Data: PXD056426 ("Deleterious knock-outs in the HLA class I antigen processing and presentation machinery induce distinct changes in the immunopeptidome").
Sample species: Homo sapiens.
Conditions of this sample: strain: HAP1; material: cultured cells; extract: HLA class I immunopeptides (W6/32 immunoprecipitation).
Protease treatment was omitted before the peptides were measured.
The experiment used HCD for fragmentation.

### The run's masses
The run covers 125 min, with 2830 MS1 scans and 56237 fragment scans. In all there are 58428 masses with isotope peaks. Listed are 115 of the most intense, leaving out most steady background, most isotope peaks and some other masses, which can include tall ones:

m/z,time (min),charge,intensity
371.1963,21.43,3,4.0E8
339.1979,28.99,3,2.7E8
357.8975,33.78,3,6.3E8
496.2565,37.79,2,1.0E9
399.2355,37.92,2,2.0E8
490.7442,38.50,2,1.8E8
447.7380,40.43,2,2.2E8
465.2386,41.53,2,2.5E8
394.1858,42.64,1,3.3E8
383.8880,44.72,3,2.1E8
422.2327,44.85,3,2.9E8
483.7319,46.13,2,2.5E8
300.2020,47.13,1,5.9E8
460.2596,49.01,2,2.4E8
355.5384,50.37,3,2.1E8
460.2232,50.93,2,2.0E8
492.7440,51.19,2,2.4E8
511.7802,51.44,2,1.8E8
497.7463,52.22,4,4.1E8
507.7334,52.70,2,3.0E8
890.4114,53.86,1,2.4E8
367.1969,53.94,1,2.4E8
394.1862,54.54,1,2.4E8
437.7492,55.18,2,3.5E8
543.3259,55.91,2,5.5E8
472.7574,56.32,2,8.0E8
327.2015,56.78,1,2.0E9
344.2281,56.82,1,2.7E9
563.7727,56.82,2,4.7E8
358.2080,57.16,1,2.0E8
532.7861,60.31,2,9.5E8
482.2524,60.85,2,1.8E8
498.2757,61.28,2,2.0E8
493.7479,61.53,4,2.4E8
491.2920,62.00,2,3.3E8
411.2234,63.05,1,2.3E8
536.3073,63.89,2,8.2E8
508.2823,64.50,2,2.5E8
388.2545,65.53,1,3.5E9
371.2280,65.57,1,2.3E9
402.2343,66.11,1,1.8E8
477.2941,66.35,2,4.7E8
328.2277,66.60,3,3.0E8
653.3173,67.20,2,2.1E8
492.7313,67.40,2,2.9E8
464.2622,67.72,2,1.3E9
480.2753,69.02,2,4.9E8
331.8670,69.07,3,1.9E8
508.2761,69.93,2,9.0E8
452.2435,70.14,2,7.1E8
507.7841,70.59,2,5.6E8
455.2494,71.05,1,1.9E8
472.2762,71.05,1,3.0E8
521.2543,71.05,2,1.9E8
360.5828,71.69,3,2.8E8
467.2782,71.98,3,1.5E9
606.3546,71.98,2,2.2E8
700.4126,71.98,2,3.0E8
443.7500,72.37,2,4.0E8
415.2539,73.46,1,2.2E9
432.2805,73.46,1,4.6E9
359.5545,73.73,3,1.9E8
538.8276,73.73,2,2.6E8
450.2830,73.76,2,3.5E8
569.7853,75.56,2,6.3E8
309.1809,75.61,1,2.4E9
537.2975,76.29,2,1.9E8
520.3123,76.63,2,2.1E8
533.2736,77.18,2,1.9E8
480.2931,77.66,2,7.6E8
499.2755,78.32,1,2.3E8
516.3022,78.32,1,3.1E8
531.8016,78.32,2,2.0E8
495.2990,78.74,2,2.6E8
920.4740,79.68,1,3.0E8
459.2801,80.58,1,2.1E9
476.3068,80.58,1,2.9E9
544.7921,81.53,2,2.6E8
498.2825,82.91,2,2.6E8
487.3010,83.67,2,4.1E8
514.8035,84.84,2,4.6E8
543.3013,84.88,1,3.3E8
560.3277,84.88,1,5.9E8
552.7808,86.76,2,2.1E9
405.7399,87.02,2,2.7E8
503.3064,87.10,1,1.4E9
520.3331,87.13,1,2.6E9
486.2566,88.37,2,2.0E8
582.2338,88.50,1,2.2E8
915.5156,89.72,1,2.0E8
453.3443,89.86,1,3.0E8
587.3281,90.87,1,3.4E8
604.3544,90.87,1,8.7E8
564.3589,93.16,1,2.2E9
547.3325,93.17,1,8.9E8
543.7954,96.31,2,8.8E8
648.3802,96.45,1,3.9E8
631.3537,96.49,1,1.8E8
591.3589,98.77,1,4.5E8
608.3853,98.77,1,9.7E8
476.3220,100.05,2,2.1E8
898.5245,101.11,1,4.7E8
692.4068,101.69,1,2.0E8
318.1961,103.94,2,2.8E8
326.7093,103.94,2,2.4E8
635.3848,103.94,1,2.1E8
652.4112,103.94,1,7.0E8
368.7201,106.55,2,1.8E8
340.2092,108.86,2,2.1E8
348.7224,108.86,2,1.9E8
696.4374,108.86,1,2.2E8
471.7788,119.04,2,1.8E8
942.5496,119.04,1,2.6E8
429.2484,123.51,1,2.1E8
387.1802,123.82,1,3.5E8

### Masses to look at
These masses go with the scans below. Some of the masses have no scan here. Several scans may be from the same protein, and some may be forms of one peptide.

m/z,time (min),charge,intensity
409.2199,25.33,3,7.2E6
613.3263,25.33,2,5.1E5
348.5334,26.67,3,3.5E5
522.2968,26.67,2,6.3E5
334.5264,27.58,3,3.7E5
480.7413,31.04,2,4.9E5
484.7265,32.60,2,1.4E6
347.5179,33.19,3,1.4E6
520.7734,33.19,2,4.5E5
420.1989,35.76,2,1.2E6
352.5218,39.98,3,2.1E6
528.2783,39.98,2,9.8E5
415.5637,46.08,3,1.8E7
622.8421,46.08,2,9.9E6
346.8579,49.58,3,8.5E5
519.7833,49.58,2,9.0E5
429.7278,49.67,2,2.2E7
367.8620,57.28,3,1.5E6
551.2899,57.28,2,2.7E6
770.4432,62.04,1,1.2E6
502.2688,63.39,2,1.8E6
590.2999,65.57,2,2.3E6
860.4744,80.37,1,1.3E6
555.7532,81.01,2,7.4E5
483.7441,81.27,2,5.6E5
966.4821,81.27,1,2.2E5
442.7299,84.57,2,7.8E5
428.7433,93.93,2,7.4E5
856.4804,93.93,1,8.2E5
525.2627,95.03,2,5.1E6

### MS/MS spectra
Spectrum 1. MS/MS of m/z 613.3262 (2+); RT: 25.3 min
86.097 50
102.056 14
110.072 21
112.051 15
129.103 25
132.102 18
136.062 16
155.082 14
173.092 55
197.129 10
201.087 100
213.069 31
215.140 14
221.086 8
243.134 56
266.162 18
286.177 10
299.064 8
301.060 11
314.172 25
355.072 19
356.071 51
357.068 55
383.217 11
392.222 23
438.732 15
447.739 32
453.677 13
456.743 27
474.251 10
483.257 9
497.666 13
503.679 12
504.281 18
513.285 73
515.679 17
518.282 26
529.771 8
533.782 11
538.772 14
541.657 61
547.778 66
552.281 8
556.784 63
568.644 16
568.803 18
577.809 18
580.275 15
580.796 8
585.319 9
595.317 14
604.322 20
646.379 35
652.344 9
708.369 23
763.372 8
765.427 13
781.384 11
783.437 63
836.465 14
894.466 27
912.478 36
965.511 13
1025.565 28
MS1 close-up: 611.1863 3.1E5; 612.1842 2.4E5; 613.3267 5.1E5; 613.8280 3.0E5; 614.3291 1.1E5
Call: AEIEHKKEEL
Match probability: 99%
From: Conserved oligomeric Golgi complex subunit 1 (COG1, Q8WTW3)
Ion assignments: 86.097 (imm(L/I)) | 102.056 (imm(E)) | 110.072 (imm(H)) | 132.102 (y1) | 173.092 (a2) | 201.087 (b2) | 243.134 (y2-H2O) | 266.162 (internal HK) | 286.177 (a3) | 314.172 (b3) | 383.217 (y6-H2O++) | 392.222 (y6++) | 447.739 (y7-H2O++) | 456.743 (y7++) | 474.251 (b8-H2O++) | 483.257 (b8++) | 504.281 (y8-H2O++) | 513.285 (y8++) | 518.282 (y4) | 538.772 (b9-H2O++) | 547.778 (b9++) | 552.281 (a5) | 568.803 (y9-H2O++) | 577.809 (y9++) | 580.275 (b5) | 604.322 (p-H2O++) | 646.379 (y5) | 708.369 (b6) | 765.427 (y6-H2O) | 783.437 (y6) | 836.465 (b7) | 894.466 (y7-H2O) | 912.478 (y7) | 965.511 (b8) | 1025.565 (y8)

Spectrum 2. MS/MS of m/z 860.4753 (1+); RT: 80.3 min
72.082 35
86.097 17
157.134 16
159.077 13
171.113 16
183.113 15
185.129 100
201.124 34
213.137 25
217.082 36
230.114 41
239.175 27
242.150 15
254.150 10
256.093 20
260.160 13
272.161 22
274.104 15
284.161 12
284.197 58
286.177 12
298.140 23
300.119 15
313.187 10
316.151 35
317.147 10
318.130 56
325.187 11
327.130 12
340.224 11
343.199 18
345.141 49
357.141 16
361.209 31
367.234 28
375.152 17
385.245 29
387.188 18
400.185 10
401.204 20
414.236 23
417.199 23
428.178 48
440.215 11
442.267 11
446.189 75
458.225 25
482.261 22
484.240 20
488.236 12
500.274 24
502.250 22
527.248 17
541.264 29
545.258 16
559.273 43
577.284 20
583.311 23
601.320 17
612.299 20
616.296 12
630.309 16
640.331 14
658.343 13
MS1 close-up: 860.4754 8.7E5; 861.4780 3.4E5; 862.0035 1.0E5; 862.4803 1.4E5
Call: LAVTDTGAL
Match probability: 99%
From: tRNA (34-2'-O)-methyltransferase regulator WDR6 (WDR6, Q9NNW5)
Ion assignments: 72.082 (imm(V)) | 86.097 (imm(L/I)) | 157.134 (a2) | 185.129 (b2) | 230.114 (internal TGA) | 242.150 (y3-H2O) | 254.150 (internal AVT-H2O) | 256.093 (internal DTG-H2O) | 260.160 (y3) | 272.161 (internal AVT) | 274.104 (internal DTG) | 284.197 (b3) | 298.140 (internal VTD-H2O) | 300.119 (internal TDT-H2O) | 316.151 (internal VTD) | 318.130 (internal TDT) | 343.199 (y4-H2O) | 345.141 (internal DTGA) | 361.209 (y4) | 367.234 (b4-H2O) | 375.152 (internal TDTG) | 385.245 (b4) | 387.188 (internal AVTD) | 417.199 (internal VTDT) | 458.225 (y5-H2O) | 482.261 (b5-H2O) | 500.274 (b5) | 559.273 (y6-H2O) | 577.284 (y6) | 583.311 (b6-H2O) | 601.320 (b6) | 640.331 (b7-H2O) | 658.343 (b7)

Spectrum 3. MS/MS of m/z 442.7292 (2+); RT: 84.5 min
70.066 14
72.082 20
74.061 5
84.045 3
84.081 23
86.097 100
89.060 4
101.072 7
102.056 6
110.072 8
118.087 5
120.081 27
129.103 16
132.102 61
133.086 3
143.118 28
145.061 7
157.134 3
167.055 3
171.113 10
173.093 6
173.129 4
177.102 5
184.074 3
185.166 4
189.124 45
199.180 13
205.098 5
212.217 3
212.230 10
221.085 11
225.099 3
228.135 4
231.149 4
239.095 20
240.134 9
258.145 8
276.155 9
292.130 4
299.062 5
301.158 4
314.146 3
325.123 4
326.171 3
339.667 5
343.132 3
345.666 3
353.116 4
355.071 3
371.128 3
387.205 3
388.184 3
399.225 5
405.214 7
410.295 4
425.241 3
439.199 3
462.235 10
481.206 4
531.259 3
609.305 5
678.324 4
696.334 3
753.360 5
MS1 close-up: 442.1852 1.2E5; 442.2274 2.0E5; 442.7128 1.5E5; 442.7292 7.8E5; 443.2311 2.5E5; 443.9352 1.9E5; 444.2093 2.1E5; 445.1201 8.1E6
Call: KEFGFSGL
Match probability: 99%
From: Cytoskeleton-associated protein 5 (CKAP5, Q14008)
Ion assignments: 84.045 (imm(E-H2O)) | 84.081 (imm(K-NH3)) | 86.097 (imm(L/I)) | 102.056 (imm(E)) | 120.081 (imm(F)) | 132.102 (y1) | 145.061 (internal SG) | 171.113 (y2-H2O) | 177.102 (internal FG-CO) | 189.124 (y2) | 205.098 (internal FG) | 240.134 (b2-H2O) | 258.145 (b2) | 276.155 (y3) | 292.130 (internal GFS) | 339.667 (b6-H2O++) | 387.205 (b3-H2O) | 388.184 (b3-NH3) | 405.214 (b3) | 439.199 (internal FGFS) | 462.235 (b4) | 481.206 (internal EFGF) | 609.305 (b5) | 678.324 (b6-H2O) | 696.334 (b6) | 753.360 (b7)

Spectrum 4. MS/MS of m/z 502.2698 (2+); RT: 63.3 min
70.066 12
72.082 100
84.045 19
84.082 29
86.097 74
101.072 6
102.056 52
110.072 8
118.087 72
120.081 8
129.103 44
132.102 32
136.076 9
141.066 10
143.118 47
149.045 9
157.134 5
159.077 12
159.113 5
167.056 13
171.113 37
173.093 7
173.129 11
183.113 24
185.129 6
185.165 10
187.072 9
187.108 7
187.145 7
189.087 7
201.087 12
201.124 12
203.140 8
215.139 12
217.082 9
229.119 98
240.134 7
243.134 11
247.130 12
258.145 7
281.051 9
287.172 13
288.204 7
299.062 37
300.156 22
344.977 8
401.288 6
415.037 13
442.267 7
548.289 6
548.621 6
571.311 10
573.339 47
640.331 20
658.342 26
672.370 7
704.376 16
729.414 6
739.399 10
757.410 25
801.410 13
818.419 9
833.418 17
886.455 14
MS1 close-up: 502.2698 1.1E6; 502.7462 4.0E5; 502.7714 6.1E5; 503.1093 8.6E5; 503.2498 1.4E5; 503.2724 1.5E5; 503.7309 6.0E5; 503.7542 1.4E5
Call: KEALESVEV
Match probability: 99%
From: Cytoskeleton-associated protein 5 (CKAP5, Q14008)
Ion assignments: 72.082 (imm(V)) | 84.045 (imm(E-H2O)) | 84.082 (imm(K-NH3)) | 86.097 (imm(L/I)) | 102.056 (imm(E)) | 118.087 (y1) | 229.119 (y2-H2O) | 240.134 (b2-H2O) | 247.130 (y2) | 258.145 (b2) | 442.267 (b4) | 571.311 (b5) | 640.331 (b6-H2O) | 658.342 (b6) | 729.414 (a7) | 739.399 (b7-H2O) | 757.410 (b7) | 886.455 (b8)

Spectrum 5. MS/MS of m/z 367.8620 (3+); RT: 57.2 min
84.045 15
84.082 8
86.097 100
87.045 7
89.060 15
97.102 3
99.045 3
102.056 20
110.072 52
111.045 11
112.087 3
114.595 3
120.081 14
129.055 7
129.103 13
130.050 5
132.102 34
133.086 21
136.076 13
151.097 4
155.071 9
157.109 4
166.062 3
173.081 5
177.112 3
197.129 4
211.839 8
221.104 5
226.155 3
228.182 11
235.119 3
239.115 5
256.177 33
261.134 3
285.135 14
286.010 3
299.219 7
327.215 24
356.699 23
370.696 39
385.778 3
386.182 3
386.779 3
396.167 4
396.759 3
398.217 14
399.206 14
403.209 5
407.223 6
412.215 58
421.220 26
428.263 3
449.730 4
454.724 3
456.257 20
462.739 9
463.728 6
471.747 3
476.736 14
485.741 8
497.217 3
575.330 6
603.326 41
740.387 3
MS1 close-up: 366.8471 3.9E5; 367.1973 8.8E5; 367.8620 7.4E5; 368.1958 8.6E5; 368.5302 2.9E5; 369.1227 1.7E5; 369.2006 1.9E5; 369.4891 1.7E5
Call: RVAEFHTEL
Match probability: 99%
From: 26S proteasome non-ATPase regulatory subunit 8 (PSMD8, P48556)
Ion assignments: 84.045 (imm(E-H2O)) | 86.097 (imm(L/I)) | 102.056 (imm(E)) | 110.072 (imm(H)) | 112.087 (imm(R-NH3)) | 120.081 (imm(F)) | 132.102 (y1) | 221.104 (internal HT-H2O) | 228.182 (a2) | 239.115 (internal HT) | 256.177 (b2) | 285.135 (internal FH) | 299.219 (a3) | 327.215 (b3) | 370.696 (b6++) | 386.182 (internal FHT) | 412.215 (b7-H2O++) | 421.220 (b7++) | 428.263 (a4) | 456.257 (b4) | 476.736 (b8-H2O++) | 485.741 (b8++) | 575.330 (a5) | 603.326 (b5) | 740.387 (b6)

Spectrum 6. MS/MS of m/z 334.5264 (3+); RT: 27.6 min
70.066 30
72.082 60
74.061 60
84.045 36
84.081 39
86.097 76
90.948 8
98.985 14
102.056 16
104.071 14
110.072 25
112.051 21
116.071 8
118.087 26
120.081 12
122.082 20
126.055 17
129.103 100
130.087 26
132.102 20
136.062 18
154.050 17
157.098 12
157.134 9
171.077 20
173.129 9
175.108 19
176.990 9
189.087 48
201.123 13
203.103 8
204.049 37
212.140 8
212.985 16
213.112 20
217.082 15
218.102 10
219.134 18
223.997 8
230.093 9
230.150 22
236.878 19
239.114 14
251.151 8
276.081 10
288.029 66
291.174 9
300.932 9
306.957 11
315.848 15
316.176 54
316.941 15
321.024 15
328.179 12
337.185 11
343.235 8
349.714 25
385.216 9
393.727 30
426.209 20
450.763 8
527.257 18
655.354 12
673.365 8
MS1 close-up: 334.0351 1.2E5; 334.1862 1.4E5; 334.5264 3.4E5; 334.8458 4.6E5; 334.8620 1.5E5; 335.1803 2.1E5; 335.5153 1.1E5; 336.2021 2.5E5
Call: TTTHITKTV
Match probability: 99%
From: Band 4.1-like protein 2 (EPB41L2, O43491) (or a close relative)
Ion assignments: 72.082 (imm(V)) | 74.061 (a1) | 84.081 (imm(K-NH3)) | 86.097 (imm(L/I)) | 110.072 (imm(H)) | 118.087 (y1) | 175.108 (a2) | 201.123 (y2-H2O) | 203.103 (b2) | 219.134 (y2) | 328.179 (b6++) | 343.235 (internal ITK) | 349.714 (y6++) | 450.763 (y8++)

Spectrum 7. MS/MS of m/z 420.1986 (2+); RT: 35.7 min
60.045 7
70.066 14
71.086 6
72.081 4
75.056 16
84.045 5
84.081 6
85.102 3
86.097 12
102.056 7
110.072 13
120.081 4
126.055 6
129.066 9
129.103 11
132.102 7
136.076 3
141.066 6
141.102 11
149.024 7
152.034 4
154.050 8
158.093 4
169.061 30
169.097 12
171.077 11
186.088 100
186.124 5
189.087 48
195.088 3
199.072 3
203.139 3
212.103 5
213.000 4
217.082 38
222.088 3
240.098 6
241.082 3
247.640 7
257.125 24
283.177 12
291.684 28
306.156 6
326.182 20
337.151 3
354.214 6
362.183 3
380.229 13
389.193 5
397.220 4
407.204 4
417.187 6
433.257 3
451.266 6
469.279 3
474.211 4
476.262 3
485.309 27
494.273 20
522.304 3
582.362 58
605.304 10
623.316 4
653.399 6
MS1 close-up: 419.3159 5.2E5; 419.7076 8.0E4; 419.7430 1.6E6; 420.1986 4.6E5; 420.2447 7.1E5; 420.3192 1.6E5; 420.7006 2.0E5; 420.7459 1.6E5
Call: SEEPAHGL
Match probability: 99%
From: Pirin (PIR, O00625)
Ion assignments: 60.045 (a1) | 70.066 (imm(P)) | 84.045 (imm(E-H2O)) | 86.097 (imm(L/I)) | 102.056 (imm(E)) | 110.072 (imm(H)) | 132.102 (y1) | 189.087 (a2) | 199.072 (b2-H2O) | 217.082 (b2) | 247.640 (y5++) | 306.156 (internal PAH) | 326.182 (y3) | 397.220 (y4) | 494.273 (y5) | 605.304 (y6-H2O) | 623.316 (y6)

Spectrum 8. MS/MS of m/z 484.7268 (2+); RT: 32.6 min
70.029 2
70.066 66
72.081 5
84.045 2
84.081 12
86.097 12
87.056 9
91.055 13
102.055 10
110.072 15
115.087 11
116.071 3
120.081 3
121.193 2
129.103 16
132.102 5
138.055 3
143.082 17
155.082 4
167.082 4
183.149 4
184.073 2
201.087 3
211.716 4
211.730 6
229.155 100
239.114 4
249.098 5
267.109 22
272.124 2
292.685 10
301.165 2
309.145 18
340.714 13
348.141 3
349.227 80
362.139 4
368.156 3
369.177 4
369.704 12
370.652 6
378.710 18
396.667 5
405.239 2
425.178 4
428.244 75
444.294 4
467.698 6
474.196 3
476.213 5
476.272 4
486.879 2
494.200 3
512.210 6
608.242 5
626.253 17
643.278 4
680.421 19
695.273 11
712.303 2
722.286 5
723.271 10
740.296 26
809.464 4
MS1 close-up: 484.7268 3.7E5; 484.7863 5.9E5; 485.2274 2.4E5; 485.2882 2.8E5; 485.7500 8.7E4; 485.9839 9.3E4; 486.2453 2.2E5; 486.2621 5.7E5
Call: HETGSNNPL
Match probability: 99%
From: Cytochrome b (MT-CYB, P00156)
Ion assignments: 70.066 (imm(P)) | 84.045 (imm(E-H2O)) | 86.097 (imm(L/I)) | 87.056 (imm(N)) | 102.055 (imm(E)) | 110.072 (imm(H)) | 132.102 (y1) | 229.155 (y2) | 239.114 (a2) | 249.098 (b2-H2O) | 267.109 (b2) | 362.139 (b7-NH3++) | 368.156 (b3) | 370.652 (b7++) | 425.178 (b4) | 476.213 (p-NH3++) | 494.200 (b5-H2O) | 512.210 (b5) | 608.242 (b6-H2O) | 626.253 (b6) | 712.303 (a7) | 722.286 (b7-H2O) | 723.271 (b7-NH3) | 740.296 (b7)

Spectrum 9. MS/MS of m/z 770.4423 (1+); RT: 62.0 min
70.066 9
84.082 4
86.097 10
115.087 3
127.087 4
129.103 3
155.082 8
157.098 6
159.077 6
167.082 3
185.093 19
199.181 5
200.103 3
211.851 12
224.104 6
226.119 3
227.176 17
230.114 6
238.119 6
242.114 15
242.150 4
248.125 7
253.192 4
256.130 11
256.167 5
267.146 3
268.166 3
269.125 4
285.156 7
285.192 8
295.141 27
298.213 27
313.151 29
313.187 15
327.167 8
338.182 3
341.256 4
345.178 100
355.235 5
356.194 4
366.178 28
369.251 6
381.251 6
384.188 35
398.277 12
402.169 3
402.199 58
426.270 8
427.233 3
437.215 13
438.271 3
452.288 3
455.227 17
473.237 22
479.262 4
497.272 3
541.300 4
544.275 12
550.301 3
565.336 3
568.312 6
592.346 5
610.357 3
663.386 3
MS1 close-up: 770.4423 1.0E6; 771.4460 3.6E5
Call: LLAAGPSAA
Match probability: 99%
From: Nuclear pore membrane glycoprotein 210 (NUP210, Q8TEM1)
Ion assignments: 70.066 (imm(P)) | 86.097 (imm(L/I)) | 127.087 (internal GP-CO) | 155.082 (internal GP) | 157.098 (internal PS-CO) | 159.077 (internal SA) | 167.082 (internal PS-H2O) | 185.093 (internal PS) | 199.181 (a2) | 200.103 (internal AAG) | 224.104 (internal GPS-H2O) | 226.119 (internal AGP) | 227.176 (b2) | 230.114 (y3-H2O) | 238.119 (internal PSA-H2O) | 242.114 (internal GPS) | 248.125 (y3) | 256.130 (internal PSA) | 256.167 (internal LAA) | 298.213 (b3) | 313.151 (internal AGPS) | 313.187 (internal LAAG) | 327.167 (y4-H2O) | 341.256 (a4) | 345.178 (y4) | 369.251 (b4) | 384.188 (y5-H2O) | 398.277 (a5) | 402.199 (y5) | 426.270 (b5) | 455.227 (y6-H2O) | 473.237 (y6) | 544.275 (y7) | 592.346 (b7-H2O) | 610.357 (b7) | 663.386 (b8-H2O)

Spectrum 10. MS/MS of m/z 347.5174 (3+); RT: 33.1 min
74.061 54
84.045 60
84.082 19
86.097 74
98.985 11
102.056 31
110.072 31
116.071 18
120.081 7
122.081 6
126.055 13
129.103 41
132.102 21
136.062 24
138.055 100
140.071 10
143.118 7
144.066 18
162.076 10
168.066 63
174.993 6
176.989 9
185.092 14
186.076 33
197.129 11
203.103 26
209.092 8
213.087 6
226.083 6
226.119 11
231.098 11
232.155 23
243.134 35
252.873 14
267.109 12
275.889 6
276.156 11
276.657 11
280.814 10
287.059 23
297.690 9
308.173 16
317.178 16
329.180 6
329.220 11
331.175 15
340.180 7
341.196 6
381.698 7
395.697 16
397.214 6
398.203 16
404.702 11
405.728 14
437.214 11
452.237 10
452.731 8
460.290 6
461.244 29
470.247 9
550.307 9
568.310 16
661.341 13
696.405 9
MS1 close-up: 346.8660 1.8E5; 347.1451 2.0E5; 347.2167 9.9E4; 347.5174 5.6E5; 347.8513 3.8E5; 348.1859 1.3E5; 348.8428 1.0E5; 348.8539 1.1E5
Call: TENKGIHEL
Match probability: 99%
From: Bromodomain-containing protein 8 (BRD8, Q9H0E9)
Ion assignments: 74.061 (a1) | 84.045 (imm(E-H2O)) | 84.082 (imm(K-NH3)) | 86.097 (imm(L/I)) | 102.056 (imm(E)) | 110.072 (imm(H)) | 132.102 (y1) | 203.103 (a2) | 213.087 (b2-H2O) | 231.098 (b2) | 243.134 (y2-H2O) | 308.173 (internal GIH) | 381.698 (b7-H2O++) | 397.214 (y7-NH3++) | 398.203 (y3) | 405.728 (y7++) | 437.214 (internal GIHE) | 461.244 (y8-H2O++) | 470.247 (y8++) | 568.310 (y5) | 696.405 (y6)

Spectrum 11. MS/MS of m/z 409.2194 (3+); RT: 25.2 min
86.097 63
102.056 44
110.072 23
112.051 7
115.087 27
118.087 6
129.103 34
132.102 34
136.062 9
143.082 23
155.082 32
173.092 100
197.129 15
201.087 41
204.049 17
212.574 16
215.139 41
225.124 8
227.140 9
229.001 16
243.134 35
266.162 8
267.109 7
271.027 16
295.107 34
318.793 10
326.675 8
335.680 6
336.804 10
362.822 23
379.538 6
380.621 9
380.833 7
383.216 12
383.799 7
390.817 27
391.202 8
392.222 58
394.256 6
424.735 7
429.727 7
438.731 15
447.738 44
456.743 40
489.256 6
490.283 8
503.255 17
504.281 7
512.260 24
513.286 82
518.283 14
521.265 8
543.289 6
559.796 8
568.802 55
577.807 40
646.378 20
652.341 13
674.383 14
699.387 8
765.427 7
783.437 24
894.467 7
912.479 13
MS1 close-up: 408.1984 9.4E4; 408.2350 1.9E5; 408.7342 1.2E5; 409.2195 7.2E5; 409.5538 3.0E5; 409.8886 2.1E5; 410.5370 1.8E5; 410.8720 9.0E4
The same neutral mass as scan 1, at another charge and at about the same time. Shared peaks include scan 1's y4, y5, y6, y6++, y7, y7++, y8++ and y9++.
Call: AEIEHKKEEL
Match probability: 99%
From: Conserved oligomeric Golgi complex subunit 1 (COG1, Q8WTW3)
Ion assignments: 86.097 (imm(L/I)) | 102.056 (imm(E)) | 110.072 (imm(H)) | 132.102 (y1) | 173.092 (a2) | 201.087 (b2) | 243.134 (y2-H2O) | 266.162 (internal HK) | 267.109 (internal EH) | 383.216 (y6-H2O++) | 392.222 (y6++) | 394.256 (internal HKK) | 447.738 (y7-H2O++) | 456.743 (y7++) | 504.281 (y8-H2O++) | 513.286 (y8++) | 518.283 (y4) | 568.802 (y9-H2O++) | 577.807 (y9++) | 646.378 (y5) | 765.427 (y6-H2O) | 783.437 (y6) | 894.467 (y7-H2O) | 912.479 (y7)

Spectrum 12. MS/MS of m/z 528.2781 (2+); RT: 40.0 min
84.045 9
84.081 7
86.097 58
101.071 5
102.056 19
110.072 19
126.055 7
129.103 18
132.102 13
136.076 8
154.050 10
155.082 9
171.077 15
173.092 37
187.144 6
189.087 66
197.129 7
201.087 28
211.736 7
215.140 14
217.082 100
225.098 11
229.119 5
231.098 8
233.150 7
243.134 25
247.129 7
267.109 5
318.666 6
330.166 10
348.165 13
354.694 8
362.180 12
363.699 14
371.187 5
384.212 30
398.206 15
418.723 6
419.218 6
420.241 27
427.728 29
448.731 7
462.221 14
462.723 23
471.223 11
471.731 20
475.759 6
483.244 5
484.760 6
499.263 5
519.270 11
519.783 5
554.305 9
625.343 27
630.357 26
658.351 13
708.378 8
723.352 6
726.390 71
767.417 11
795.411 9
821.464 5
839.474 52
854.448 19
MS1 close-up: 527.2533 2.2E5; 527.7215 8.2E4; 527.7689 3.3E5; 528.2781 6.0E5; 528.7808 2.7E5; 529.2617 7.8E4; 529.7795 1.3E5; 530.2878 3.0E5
Call: SELTARHEL
Match probability: 99%
From: Protein diaphanous homolog 1 (DIAPH1, O60610)
Ion assignments: 84.045 (imm(E-H2O)) | 86.097 (imm(L/I)) | 102.056 (imm(E)) | 110.072 (imm(H)) | 132.102 (y1) | 155.082 (internal TA-H2O) | 173.092 (internal TA) | 187.144 (internal LT-CO) | 189.087 (a2) | 197.129 (internal LT-H2O) | 215.140 (internal LT) | 217.082 (b2) | 243.134 (y2-H2O) | 267.109 (internal HE) | 330.166 (b3) | 354.694 (y6-H2O++) | 363.699 (y6++) | 398.206 (y3) | 420.241 (y7++) | 475.759 (y8-H2O++) | 484.760 (y8++) | 519.270 (p-H2O++) | 554.305 (y4) | 625.343 (y5) | 630.357 (a6) | 658.351 (b6) | 708.378 (y6-H2O) | 726.390 (y6) | 767.417 (a7) | 795.411 (b7) | 821.464 (y7-H2O) | 839.474 (y7)

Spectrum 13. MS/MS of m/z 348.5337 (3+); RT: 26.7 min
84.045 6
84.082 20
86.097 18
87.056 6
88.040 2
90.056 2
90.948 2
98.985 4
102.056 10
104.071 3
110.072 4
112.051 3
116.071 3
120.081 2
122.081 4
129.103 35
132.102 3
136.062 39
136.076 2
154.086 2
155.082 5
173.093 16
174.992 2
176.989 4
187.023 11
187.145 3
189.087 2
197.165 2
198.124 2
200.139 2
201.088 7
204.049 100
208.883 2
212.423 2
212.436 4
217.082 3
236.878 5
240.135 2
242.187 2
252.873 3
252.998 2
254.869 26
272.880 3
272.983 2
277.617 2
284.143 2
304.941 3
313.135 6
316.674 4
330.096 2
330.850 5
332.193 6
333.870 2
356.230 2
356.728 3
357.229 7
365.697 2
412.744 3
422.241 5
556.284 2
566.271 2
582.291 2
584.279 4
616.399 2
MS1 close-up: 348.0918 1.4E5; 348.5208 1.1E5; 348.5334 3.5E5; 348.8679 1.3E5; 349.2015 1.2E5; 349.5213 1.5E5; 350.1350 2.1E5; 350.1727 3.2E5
Call: KLNENIKNA
Match probability: 85%
From: Ribosome production factor 2 homolog (RPF2, Q9H7B2)
Ion assignments: 84.045 (imm(E-H2O)) | 84.082 (imm(K-NH3)) | 86.097 (imm(L/I)) | 87.056 (imm(N)) | 90.056 (y1) | 102.056 (imm(E)) | 242.187 (b2) | 332.193 (y3) | 356.230 (b3) | 582.291 (b5-NH3)

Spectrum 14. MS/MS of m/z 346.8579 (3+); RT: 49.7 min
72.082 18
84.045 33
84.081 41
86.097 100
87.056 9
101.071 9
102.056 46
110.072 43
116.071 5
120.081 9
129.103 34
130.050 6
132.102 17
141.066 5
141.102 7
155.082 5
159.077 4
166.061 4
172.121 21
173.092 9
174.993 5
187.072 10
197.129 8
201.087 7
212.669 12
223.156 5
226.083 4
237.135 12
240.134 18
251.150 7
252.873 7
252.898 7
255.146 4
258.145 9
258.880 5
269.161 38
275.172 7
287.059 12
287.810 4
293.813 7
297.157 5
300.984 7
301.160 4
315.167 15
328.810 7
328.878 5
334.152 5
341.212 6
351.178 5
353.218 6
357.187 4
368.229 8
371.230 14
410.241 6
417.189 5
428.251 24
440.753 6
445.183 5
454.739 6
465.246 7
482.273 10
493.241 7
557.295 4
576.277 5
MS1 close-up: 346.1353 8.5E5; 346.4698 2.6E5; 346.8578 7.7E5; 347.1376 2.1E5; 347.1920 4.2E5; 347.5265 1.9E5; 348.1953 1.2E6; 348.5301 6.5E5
Call: KEIGENVHI
Match probability: 99%
From: Kelch repeat and BTB domain-containing protein 4 (KBTBD4, Q9NVX7)
Ion assignments: 72.082 (imm(V)) | 84.045 (imm(E-H2O)) | 84.081 (imm(K-NH3)) | 86.097 (imm(L/I)) | 87.056 (imm(N)) | 102.056 (imm(E)) | 110.072 (imm(H)) | 132.102 (y1) | 159.077 (internal GE-CO) | 187.072 (internal GE) | 237.135 (internal VH) | 240.134 (b2-H2O) | 251.150 (y2-H2O) | 258.145 (b2) | 269.161 (y2) | 297.157 (y5-H2O++) | 351.178 (internal NVH) | 353.218 (b3-H2O) | 368.229 (y3) | 371.230 (b3) | 410.241 (b4-H2O) | 428.251 (b4) | 465.246 (y4-NH3) | 482.273 (y4) | 557.295 (b5)

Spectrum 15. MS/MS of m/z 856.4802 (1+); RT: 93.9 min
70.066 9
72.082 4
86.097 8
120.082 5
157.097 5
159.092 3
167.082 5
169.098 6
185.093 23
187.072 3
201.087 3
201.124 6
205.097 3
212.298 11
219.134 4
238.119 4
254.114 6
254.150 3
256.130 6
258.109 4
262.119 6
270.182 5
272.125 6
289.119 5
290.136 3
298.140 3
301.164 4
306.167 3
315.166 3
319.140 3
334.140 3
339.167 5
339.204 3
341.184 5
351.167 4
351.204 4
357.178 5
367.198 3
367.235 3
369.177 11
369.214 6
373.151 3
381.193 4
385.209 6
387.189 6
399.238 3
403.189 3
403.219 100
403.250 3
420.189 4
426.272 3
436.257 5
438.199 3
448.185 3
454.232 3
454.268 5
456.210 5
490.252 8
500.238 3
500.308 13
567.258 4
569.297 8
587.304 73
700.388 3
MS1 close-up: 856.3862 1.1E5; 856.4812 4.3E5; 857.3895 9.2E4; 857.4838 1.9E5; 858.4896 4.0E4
Call: VGIPSPSSL
Match probability: 85%
Next best: VGLPSPSSL (prob. 15%)
I/L variants: identical fragment masses.
From: Protein diaphanous homolog 1 (DIAPH1, O60610) (or a close relative)
Ion assignments, assuming the first: 70.066 (imm(P)) | 72.082 (imm(V)) | 86.097 (imm(L/I)) | 157.097 (b2) | 167.082 (internal PS-H2O) | 185.093 (internal PS) | 201.124 (y2-H2O) | 219.134 (y2) | 254.114 (internal SPS-H2O) | 270.182 (b3) | 272.125 (internal SPS) | 306.167 (y3) | 367.235 (b4) | 369.177 (internal PSPS) | 385.209 (y4-H2O) | 403.219 (y4) | 426.272 (a5) | 436.257 (b5-H2O) | 454.268 (b5) | 456.210 (internal PSPSS) | 490.252 (y5) | 569.297 (y6-H2O) | 587.304 (y6) | 700.388 (y7)

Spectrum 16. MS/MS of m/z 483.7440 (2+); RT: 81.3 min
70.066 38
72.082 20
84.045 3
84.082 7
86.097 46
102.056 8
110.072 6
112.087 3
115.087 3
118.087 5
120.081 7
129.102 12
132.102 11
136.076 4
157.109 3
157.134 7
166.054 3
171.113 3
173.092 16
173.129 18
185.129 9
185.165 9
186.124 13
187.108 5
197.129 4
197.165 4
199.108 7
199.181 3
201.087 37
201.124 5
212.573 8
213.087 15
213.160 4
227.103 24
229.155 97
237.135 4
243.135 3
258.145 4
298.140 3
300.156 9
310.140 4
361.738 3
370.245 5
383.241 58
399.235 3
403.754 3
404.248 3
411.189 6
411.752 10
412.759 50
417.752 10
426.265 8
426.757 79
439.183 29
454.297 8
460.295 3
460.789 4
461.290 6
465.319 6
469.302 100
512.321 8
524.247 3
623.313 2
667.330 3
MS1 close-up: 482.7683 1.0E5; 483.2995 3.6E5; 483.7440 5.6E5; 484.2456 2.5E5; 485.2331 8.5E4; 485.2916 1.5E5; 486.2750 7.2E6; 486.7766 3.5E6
Call: AEVPDPEPL
Match probability: 90%
From: Transcription factor EB (TFEB, P19484)
Ion assignments: 70.066 (imm(P)) | 72.082 (imm(V)) | 84.045 (imm(E-H2O)) | 86.097 (imm(L/I)) | 102.056 (imm(E)) | 132.102 (y1) | 173.092 (a2) | 201.087 (b2) | 229.155 (y2) | 300.156 (b3) | 310.140 (internal PDP) | 439.183 (internal PDPE) | 667.330 (y6)

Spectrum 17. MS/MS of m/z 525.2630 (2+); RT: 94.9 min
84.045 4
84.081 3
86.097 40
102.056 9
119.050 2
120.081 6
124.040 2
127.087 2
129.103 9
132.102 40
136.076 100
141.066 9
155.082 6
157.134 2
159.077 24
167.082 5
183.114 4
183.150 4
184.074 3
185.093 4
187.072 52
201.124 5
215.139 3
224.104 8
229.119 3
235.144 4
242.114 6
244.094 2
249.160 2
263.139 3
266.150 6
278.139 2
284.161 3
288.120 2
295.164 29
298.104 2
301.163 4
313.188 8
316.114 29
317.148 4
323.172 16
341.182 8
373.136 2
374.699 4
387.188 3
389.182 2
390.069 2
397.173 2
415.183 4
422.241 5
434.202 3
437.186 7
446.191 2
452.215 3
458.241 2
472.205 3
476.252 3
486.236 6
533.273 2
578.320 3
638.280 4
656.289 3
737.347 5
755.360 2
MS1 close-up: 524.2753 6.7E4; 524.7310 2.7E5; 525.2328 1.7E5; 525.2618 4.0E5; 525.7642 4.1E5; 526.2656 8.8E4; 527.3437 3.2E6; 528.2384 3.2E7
Call: GEEVGPSVYL
Match probability: 99%
From: Cytoskeleton-associated protein 5 (CKAP5, Q14008)
Ion assignments: 84.045 (imm(E-H2O)) | 86.097 (imm(L/I)) | 102.056 (imm(E)) | 127.087 (internal GP-CO) | 132.102 (y1) | 136.076 (imm(Y)) | 155.082 (internal GP) | 159.077 (a2) | 167.082 (internal PS-H2O) | 185.093 (internal PS) | 187.072 (b2) | 201.124 (internal EV-CO) | 224.104 (internal GPS-H2O) | 229.119 (internal EV) | 235.144 (internal VY-CO) | 242.114 (internal GPS) | 263.139 (internal VY) | 266.150 (internal PSV-H2O) | 284.161 (internal PSV) | 288.120 (a3) | 295.164 (y2) | 298.104 (b3-H2O) | 316.114 (b3) | 341.182 (internal VGPS) | 387.188 (a4) | 397.173 (b4-H2O) | 415.183 (b4) | 472.205 (b5) | 578.320 (y5) | 638.280 (b7-H2O) | 656.289 (b7) | 737.347 (b8-H2O) | 755.360 (b8)

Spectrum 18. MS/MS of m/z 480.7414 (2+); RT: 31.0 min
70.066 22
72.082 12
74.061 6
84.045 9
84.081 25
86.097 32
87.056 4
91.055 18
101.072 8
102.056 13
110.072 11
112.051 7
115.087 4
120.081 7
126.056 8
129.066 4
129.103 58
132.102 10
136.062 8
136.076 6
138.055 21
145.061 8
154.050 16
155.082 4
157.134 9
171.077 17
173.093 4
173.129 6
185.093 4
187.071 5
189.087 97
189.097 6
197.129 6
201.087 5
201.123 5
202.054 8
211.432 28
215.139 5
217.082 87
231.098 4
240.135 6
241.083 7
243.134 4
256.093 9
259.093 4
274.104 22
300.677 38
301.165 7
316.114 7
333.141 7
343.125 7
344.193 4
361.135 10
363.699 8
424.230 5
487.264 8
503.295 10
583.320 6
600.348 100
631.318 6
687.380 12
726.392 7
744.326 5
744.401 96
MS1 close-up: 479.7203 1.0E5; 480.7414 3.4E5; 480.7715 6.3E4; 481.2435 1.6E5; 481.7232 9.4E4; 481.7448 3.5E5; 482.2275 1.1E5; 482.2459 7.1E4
Call: SEGSPSQRL
Match probability: 99%
From: Mitogen-activated protein kinase kinase kinase kinase 4 (MAP4K4, O95819)
Ion assignments: 70.066 (imm(P)) | 84.045 (imm(E-H2O)) | 86.097 (imm(L/I)) | 101.072 (imm(Q)) | 102.056 (imm(E)) | 132.102 (y1) | 145.061 (internal GS) | 185.093 (internal SP) | 187.071 (internal EG) | 189.087 (a2) | 217.082 (b2) | 256.093 (b3-H2O) | 274.104 (b3) | 300.677 (y5++) | 333.141 (a4) | 343.125 (b4-H2O) | 344.193 (y6++) | 361.135 (b4) | 363.699 (y7-H2O++) | 503.295 (y4) | 583.320 (y5-NH3) | 600.348 (y5) | 687.380 (y6) | 726.392 (y7-H2O) | 744.401 (y7)

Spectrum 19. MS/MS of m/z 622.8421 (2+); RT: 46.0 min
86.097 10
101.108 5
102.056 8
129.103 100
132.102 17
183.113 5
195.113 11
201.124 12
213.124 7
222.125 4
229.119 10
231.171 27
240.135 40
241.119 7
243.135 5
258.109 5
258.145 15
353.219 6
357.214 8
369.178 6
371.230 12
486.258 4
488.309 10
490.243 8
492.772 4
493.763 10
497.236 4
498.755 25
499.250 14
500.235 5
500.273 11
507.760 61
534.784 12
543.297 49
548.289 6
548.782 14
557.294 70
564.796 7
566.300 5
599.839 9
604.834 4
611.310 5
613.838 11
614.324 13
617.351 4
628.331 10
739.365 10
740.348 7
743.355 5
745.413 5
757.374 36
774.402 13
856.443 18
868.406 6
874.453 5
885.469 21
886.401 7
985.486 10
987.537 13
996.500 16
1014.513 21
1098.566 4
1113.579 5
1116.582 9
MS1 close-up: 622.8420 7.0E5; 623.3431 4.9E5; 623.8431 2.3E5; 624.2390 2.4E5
Call: KELEQEKEVL
Match probability: 99%
From: Suppressor APC domain-containing protein 2 (SAPCD2, Q86UD0)
Ion assignments: 86.097 (imm(L/I)) | 101.108 (a1) | 102.056 (imm(E)) | 132.102 (y1) | 201.124 (internal EV-CO) | 229.119 (internal EV) | 231.171 (y2) | 240.135 (b2-H2O) | 241.119 (b2-NH3) | 243.135 (internal EL) | 258.109 (internal EQ) | 258.145 (b2) | 353.219 (b3-H2O) | 357.214 (internal KEV) | 371.230 (b3) | 486.258 (internal EKEV) | 488.309 (y4) | 498.755 (b8-H2O++) | 499.250 (b8-NH3++) | 500.235 (internal ELEQ) | 500.273 (b4) | 507.760 (b8++) | 548.289 (b9-H2O++) | 548.782 (b9-NH3++) | 557.294 (b9++) | 611.310 (b5-NH3) | 613.838 (p-H2O++) | 614.324 (p-NH3++) | 617.351 (y5) | 628.331 (b5) | 739.365 (b6-H2O) | 740.348 (b6-NH3) | 745.413 (y6) | 757.374 (b6) | 856.443 (y7-H2O) | 874.453 (y7) | 885.469 (b7) | 987.537 (y8) | 996.500 (b8-H2O) | 1014.513 (b8) | 1098.566 (y9-H2O) | 1113.579 (b9) | 1116.582 (y9)

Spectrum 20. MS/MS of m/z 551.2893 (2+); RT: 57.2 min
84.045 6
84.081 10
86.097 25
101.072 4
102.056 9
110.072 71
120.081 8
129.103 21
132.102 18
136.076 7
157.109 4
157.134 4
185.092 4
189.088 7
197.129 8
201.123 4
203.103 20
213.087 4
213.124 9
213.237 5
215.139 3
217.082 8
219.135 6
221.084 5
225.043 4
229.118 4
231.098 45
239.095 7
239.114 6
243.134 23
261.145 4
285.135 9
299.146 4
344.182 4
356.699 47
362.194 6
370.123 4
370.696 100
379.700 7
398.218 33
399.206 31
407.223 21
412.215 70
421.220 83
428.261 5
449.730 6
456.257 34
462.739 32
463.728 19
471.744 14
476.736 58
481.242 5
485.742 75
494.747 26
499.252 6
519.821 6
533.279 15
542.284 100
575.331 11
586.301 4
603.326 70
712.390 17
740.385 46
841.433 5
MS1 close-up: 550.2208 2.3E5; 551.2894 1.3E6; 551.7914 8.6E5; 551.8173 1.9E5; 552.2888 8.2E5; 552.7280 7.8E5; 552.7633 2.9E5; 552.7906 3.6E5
The same neutral mass as scan 5, at another charge and at about the same time. Recurring here: that scan's b4, b5, b6, b6++, b7++, b8++ and y1.
Call: RVAEFHTEL
Match probability: 99%
From: 26S proteasome non-ATPase regulatory subunit 8 (PSMD8, P48556)
Ion assignments: 84.045 (imm(E-H2O)) | 86.097 (imm(L/I)) | 102.056 (imm(E)) | 110.072 (imm(H)) | 120.081 (imm(F)) | 132.102 (y1) | 203.103 (internal TE-CO) | 213.087 (internal TE-H2O) | 231.098 (internal TE) | 239.114 (internal HT) | 243.134 (y2-H2O) | 261.145 (y2) | 285.135 (internal FH) | 344.182 (y3-H2O) | 362.194 (y3) | 370.696 (b6++) | 412.215 (b7-H2O++) | 421.220 (b7++) | 428.261 (a4) | 456.257 (b4) | 476.736 (b8-H2O++) | 481.242 (y4-H2O) | 485.742 (b8++) | 499.252 (y4) | 542.284 (p-H2O++) | 575.331 (a5) | 586.301 (b5-NH3) | 603.326 (b5) | 712.390 (a6) | 740.385 (b6) | 841.433 (b7)

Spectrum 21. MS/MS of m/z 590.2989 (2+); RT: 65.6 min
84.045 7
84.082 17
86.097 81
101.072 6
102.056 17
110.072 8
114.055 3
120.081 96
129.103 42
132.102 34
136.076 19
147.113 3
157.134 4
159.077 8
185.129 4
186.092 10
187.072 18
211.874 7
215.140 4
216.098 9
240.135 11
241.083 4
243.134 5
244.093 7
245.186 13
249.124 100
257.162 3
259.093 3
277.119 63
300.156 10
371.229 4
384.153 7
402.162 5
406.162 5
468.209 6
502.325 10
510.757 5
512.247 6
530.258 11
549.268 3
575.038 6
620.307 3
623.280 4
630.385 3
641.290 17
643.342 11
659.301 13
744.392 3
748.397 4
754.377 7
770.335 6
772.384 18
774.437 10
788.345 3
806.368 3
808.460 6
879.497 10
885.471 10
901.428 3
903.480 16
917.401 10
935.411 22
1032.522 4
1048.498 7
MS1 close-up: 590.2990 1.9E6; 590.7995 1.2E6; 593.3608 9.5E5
Call: FEEGSQKELL
Match probability: 99%
From: VPS35 endosomal protein-sorting factor-like (VPS35L, Q7Z3J2)
Ion assignments: 84.045 (imm(E-H2O)) | 84.082 (imm(K-NH3)) | 86.097 (imm(L/I)) | 101.072 (imm(Q)) | 102.056 (imm(E)) | 120.081 (imm(F)) | 132.102 (y1) | 159.077 (internal EG-CO) | 187.072 (internal EG) | 215.140 (internal EL-CO) | 216.098 (internal SQ) | 241.083 (internal EE-H2O) | 243.134 (internal EL) | 245.186 (y2) | 249.124 (a2) | 257.162 (internal QK) | 259.093 (internal EE) | 277.119 (b2) | 371.229 (internal KEL) | 402.162 (internal EGSQ) | 406.162 (b3) | 468.209 (b8++) | 502.325 (y4) | 630.385 (y5) | 774.437 (y7) | 806.368 (b7) | 885.471 (y8-H2O) | 903.480 (y8) | 917.401 (b8-H2O) | 935.411 (b8) | 1032.522 (y9) | 1048.498 (b9)

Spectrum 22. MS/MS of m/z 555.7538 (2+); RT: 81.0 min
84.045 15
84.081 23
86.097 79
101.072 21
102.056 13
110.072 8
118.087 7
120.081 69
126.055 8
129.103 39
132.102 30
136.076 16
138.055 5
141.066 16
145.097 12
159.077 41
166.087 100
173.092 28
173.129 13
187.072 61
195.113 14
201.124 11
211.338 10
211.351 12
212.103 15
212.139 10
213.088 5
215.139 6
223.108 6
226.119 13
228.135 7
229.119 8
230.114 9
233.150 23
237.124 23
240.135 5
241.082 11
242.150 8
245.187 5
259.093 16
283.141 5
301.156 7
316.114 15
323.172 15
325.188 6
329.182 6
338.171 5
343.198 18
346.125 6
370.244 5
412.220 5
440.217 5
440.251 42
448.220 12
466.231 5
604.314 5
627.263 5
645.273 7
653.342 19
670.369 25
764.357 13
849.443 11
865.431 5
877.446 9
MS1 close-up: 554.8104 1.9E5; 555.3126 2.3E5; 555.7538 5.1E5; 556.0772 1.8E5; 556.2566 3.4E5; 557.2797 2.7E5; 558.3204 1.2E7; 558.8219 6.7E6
Call: GEEESLQTAF
Match probability: 99%
From: Oxidative stress-responsive serine-rich protein 1 (OSER1, Q9NX31)
Ion assignments: 84.045 (imm(E-H2O)) | 86.097 (imm(L/I)) | 101.072 (imm(Q)) | 102.056 (imm(E)) | 120.081 (imm(F)) | 159.077 (a2) | 166.087 (y1) | 187.072 (b2) | 237.124 (y2) | 316.114 (b3) | 325.188 (internal LQT-H2O) | 329.182 (internal SLQ) | 338.171 (y3) | 343.198 (internal LQT) | 346.125 (internal EES) | 448.220 (y4-H2O) | 466.231 (y4) | 627.263 (b6-H2O) | 645.273 (b6)

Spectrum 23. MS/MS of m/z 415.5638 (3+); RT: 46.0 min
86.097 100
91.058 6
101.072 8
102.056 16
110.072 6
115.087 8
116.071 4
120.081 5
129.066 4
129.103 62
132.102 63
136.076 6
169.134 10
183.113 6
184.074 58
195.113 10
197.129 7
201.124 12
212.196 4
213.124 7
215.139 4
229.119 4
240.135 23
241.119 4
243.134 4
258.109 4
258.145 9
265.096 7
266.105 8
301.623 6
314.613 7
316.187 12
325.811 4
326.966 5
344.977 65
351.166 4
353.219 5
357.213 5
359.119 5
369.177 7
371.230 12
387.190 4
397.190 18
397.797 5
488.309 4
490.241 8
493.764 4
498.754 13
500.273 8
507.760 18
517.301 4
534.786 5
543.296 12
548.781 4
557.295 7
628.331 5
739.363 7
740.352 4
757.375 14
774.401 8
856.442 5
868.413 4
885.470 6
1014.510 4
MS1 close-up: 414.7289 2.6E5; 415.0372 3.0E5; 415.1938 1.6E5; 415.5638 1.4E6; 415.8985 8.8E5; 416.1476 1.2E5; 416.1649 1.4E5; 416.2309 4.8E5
The same neutral mass as scan 19, at another charge and at about the same time. Shared peaks include scan 19's b5, b6, b7, b8, b8++, b9++, y1 and y4.
Call: KELEQEKEVL
Match probability: 99%
From: Suppressor APC domain-containing protein 2 (SAPCD2, Q86UD0)
Ion assignments: 86.097 (imm(L/I)) | 101.072 (imm(Q)) | 102.056 (imm(E)) | 132.102 (y1) | 201.124 (internal EV-CO) | 215.139 (internal EL-CO) | 229.119 (internal EV) | 240.135 (b2-H2O) | 241.119 (b2-NH3) | 243.134 (internal EL) | 258.109 (internal EQ) | 258.145 (b2) | 353.219 (b3-H2O) | 357.213 (internal KEV) | 369.177 (internal EKE-H2O) | 371.230 (b3) | 387.190 (internal EKE) | 488.309 (y4) | 498.754 (b8-H2O++) | 500.273 (b4) | 507.760 (b8++) | 548.781 (b9-NH3++) | 557.295 (b9++) | 628.331 (b5) | 739.363 (b6-H2O) | 740.352 (b6-NH3) | 757.375 (b6) | 856.442 (y7-H2O) | 885.470 (b7) | 1014.510 (b8)

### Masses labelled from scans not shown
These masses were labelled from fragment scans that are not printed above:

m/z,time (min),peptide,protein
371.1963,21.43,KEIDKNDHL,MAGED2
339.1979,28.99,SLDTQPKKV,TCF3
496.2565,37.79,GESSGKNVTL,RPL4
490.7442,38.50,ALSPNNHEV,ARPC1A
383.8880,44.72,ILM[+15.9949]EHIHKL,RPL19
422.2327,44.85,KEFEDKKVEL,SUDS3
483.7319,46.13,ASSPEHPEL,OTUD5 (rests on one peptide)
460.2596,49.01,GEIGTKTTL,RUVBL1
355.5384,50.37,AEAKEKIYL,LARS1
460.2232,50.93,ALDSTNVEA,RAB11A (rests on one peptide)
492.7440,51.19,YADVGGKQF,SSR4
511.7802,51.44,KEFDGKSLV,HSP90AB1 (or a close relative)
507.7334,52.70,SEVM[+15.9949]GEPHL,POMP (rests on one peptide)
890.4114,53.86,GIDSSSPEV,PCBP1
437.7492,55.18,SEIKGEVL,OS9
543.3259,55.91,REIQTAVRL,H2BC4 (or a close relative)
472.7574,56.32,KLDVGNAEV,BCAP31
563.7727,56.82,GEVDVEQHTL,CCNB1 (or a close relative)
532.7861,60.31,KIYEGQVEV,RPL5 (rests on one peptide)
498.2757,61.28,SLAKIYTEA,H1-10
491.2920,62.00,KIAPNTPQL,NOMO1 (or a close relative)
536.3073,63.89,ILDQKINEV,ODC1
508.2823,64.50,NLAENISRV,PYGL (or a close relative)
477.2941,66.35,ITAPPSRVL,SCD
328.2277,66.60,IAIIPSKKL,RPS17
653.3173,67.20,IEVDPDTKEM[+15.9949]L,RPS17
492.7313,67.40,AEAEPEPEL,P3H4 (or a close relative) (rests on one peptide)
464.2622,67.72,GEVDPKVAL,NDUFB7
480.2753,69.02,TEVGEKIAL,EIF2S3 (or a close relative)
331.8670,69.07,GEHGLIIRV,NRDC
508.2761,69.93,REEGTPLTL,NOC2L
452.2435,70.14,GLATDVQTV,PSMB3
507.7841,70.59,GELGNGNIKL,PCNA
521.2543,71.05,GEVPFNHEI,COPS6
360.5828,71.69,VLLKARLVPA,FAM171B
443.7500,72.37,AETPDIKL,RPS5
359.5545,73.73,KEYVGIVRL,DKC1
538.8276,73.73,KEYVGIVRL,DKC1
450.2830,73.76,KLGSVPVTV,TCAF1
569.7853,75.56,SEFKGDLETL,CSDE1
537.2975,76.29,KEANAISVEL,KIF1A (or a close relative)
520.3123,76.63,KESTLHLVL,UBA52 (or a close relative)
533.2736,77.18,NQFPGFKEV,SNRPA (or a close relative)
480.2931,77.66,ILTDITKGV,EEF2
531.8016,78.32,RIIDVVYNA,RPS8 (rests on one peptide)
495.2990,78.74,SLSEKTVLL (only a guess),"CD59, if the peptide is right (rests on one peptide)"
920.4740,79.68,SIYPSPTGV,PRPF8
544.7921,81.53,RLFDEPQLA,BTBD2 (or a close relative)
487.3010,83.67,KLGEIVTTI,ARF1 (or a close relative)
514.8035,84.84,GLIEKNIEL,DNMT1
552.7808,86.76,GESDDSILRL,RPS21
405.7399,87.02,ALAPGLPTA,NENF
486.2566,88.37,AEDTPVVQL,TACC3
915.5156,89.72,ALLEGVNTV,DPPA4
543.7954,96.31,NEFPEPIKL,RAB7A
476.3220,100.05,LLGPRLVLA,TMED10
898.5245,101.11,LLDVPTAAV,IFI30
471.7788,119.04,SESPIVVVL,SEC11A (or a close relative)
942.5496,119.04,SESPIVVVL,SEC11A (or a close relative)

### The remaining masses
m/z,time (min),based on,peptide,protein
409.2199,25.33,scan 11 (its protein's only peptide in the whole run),AEIEHKKEEL,COG1 (rests on one peptide)
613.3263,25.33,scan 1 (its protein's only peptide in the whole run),AEIEHKKEEL,COG1 (rests on one peptide)
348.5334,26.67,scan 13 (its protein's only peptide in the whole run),KLNENIKNA,RPF2 (rests on one peptide)
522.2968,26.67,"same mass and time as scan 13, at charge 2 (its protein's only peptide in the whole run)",KLNENIKNA,RPF2 (rests on one peptide)
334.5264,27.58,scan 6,TTTHITKTV,EPB41L2 (or a close relative)
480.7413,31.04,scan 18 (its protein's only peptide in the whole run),SEGSPSQRL,MAP4K4 (rests on one peptide)
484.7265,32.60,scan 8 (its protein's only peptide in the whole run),HETGSNNPL,MT-CYB (rests on one peptide)
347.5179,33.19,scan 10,TENKGIHEL,BRD8
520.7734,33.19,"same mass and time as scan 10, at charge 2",TENKGIHEL,BRD8
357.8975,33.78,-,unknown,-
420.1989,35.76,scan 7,SEEPAHGL,PIR
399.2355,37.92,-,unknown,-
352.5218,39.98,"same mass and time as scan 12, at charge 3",SELTARHEL,DIAPH1
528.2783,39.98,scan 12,SELTARHEL,DIAPH1
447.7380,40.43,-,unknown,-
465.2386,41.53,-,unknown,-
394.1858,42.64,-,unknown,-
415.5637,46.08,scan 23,KELEQEKEVL,SAPCD2
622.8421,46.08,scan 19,KELEQEKEVL,SAPCD2
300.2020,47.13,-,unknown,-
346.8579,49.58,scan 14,KEIGENVHI,KBTBD4
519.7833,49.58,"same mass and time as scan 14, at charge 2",KEIGENVHI,KBTBD4
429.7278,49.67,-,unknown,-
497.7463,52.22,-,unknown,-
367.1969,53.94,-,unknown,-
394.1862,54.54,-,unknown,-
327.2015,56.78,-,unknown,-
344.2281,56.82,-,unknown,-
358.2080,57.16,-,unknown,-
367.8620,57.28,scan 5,RVAEFHTEL,PSMD8
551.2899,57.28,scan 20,RVAEFHTEL,PSMD8
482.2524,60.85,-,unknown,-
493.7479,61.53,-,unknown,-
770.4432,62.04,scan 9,LLAAGPSAA,NUP210
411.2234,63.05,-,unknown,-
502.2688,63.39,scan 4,KEALESVEV,CKAP5
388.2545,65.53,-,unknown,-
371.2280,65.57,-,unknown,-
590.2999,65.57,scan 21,FEEGSQKELL,VPS35L
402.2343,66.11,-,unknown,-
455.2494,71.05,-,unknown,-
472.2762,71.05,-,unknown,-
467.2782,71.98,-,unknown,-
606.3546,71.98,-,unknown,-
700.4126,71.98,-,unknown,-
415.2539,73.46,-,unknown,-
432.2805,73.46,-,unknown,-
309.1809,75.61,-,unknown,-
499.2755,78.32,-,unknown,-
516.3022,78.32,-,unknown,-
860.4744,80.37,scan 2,LAVTDTGAL,WDR6
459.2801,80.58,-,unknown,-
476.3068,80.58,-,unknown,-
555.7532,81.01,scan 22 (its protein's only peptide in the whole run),GEEESLQTAF,OSER1 (rests on one peptide)
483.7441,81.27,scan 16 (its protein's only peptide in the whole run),AEVPDPEPL,TFEB (rests on one peptide)
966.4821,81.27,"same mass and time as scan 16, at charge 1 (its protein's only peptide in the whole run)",AEVPDPEPL,TFEB (rests on one peptide)
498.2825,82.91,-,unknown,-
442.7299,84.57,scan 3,KEFGFSGL,CKAP5
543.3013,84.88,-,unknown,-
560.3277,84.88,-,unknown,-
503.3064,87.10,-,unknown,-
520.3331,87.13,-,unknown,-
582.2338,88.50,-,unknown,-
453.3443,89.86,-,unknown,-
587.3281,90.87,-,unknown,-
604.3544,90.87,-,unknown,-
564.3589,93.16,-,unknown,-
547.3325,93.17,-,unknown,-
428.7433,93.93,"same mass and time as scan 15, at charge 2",VGIPSPSSL,DIAPH1 (or a close relative)
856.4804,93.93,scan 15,VGIPSPSSL,DIAPH1 (or a close relative)
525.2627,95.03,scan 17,GEEVGPSVYL,CKAP5
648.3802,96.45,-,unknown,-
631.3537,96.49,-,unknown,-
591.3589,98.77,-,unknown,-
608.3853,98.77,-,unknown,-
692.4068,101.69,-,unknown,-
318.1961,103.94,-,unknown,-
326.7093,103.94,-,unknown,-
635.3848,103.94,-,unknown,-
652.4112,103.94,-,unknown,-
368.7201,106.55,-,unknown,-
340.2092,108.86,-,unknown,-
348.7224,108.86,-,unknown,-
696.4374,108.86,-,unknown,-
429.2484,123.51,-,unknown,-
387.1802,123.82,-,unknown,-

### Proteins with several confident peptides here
- Scans 3, 4 and 17: 3 peptides of Cytoskeleton-associated protein 5 (CKAP5, Q14008). These scans cover residues 297-305, 744-751 and 1927-1936 of its 2032 residues.
- Scans 12 and 15: 2 peptides of Protein diaphanous homolog 1 (DIAPH1, O60610). These scans cover residues 490-498 and 661-669 of its 1272 residues. 1 of the peptides could also come from a close relative.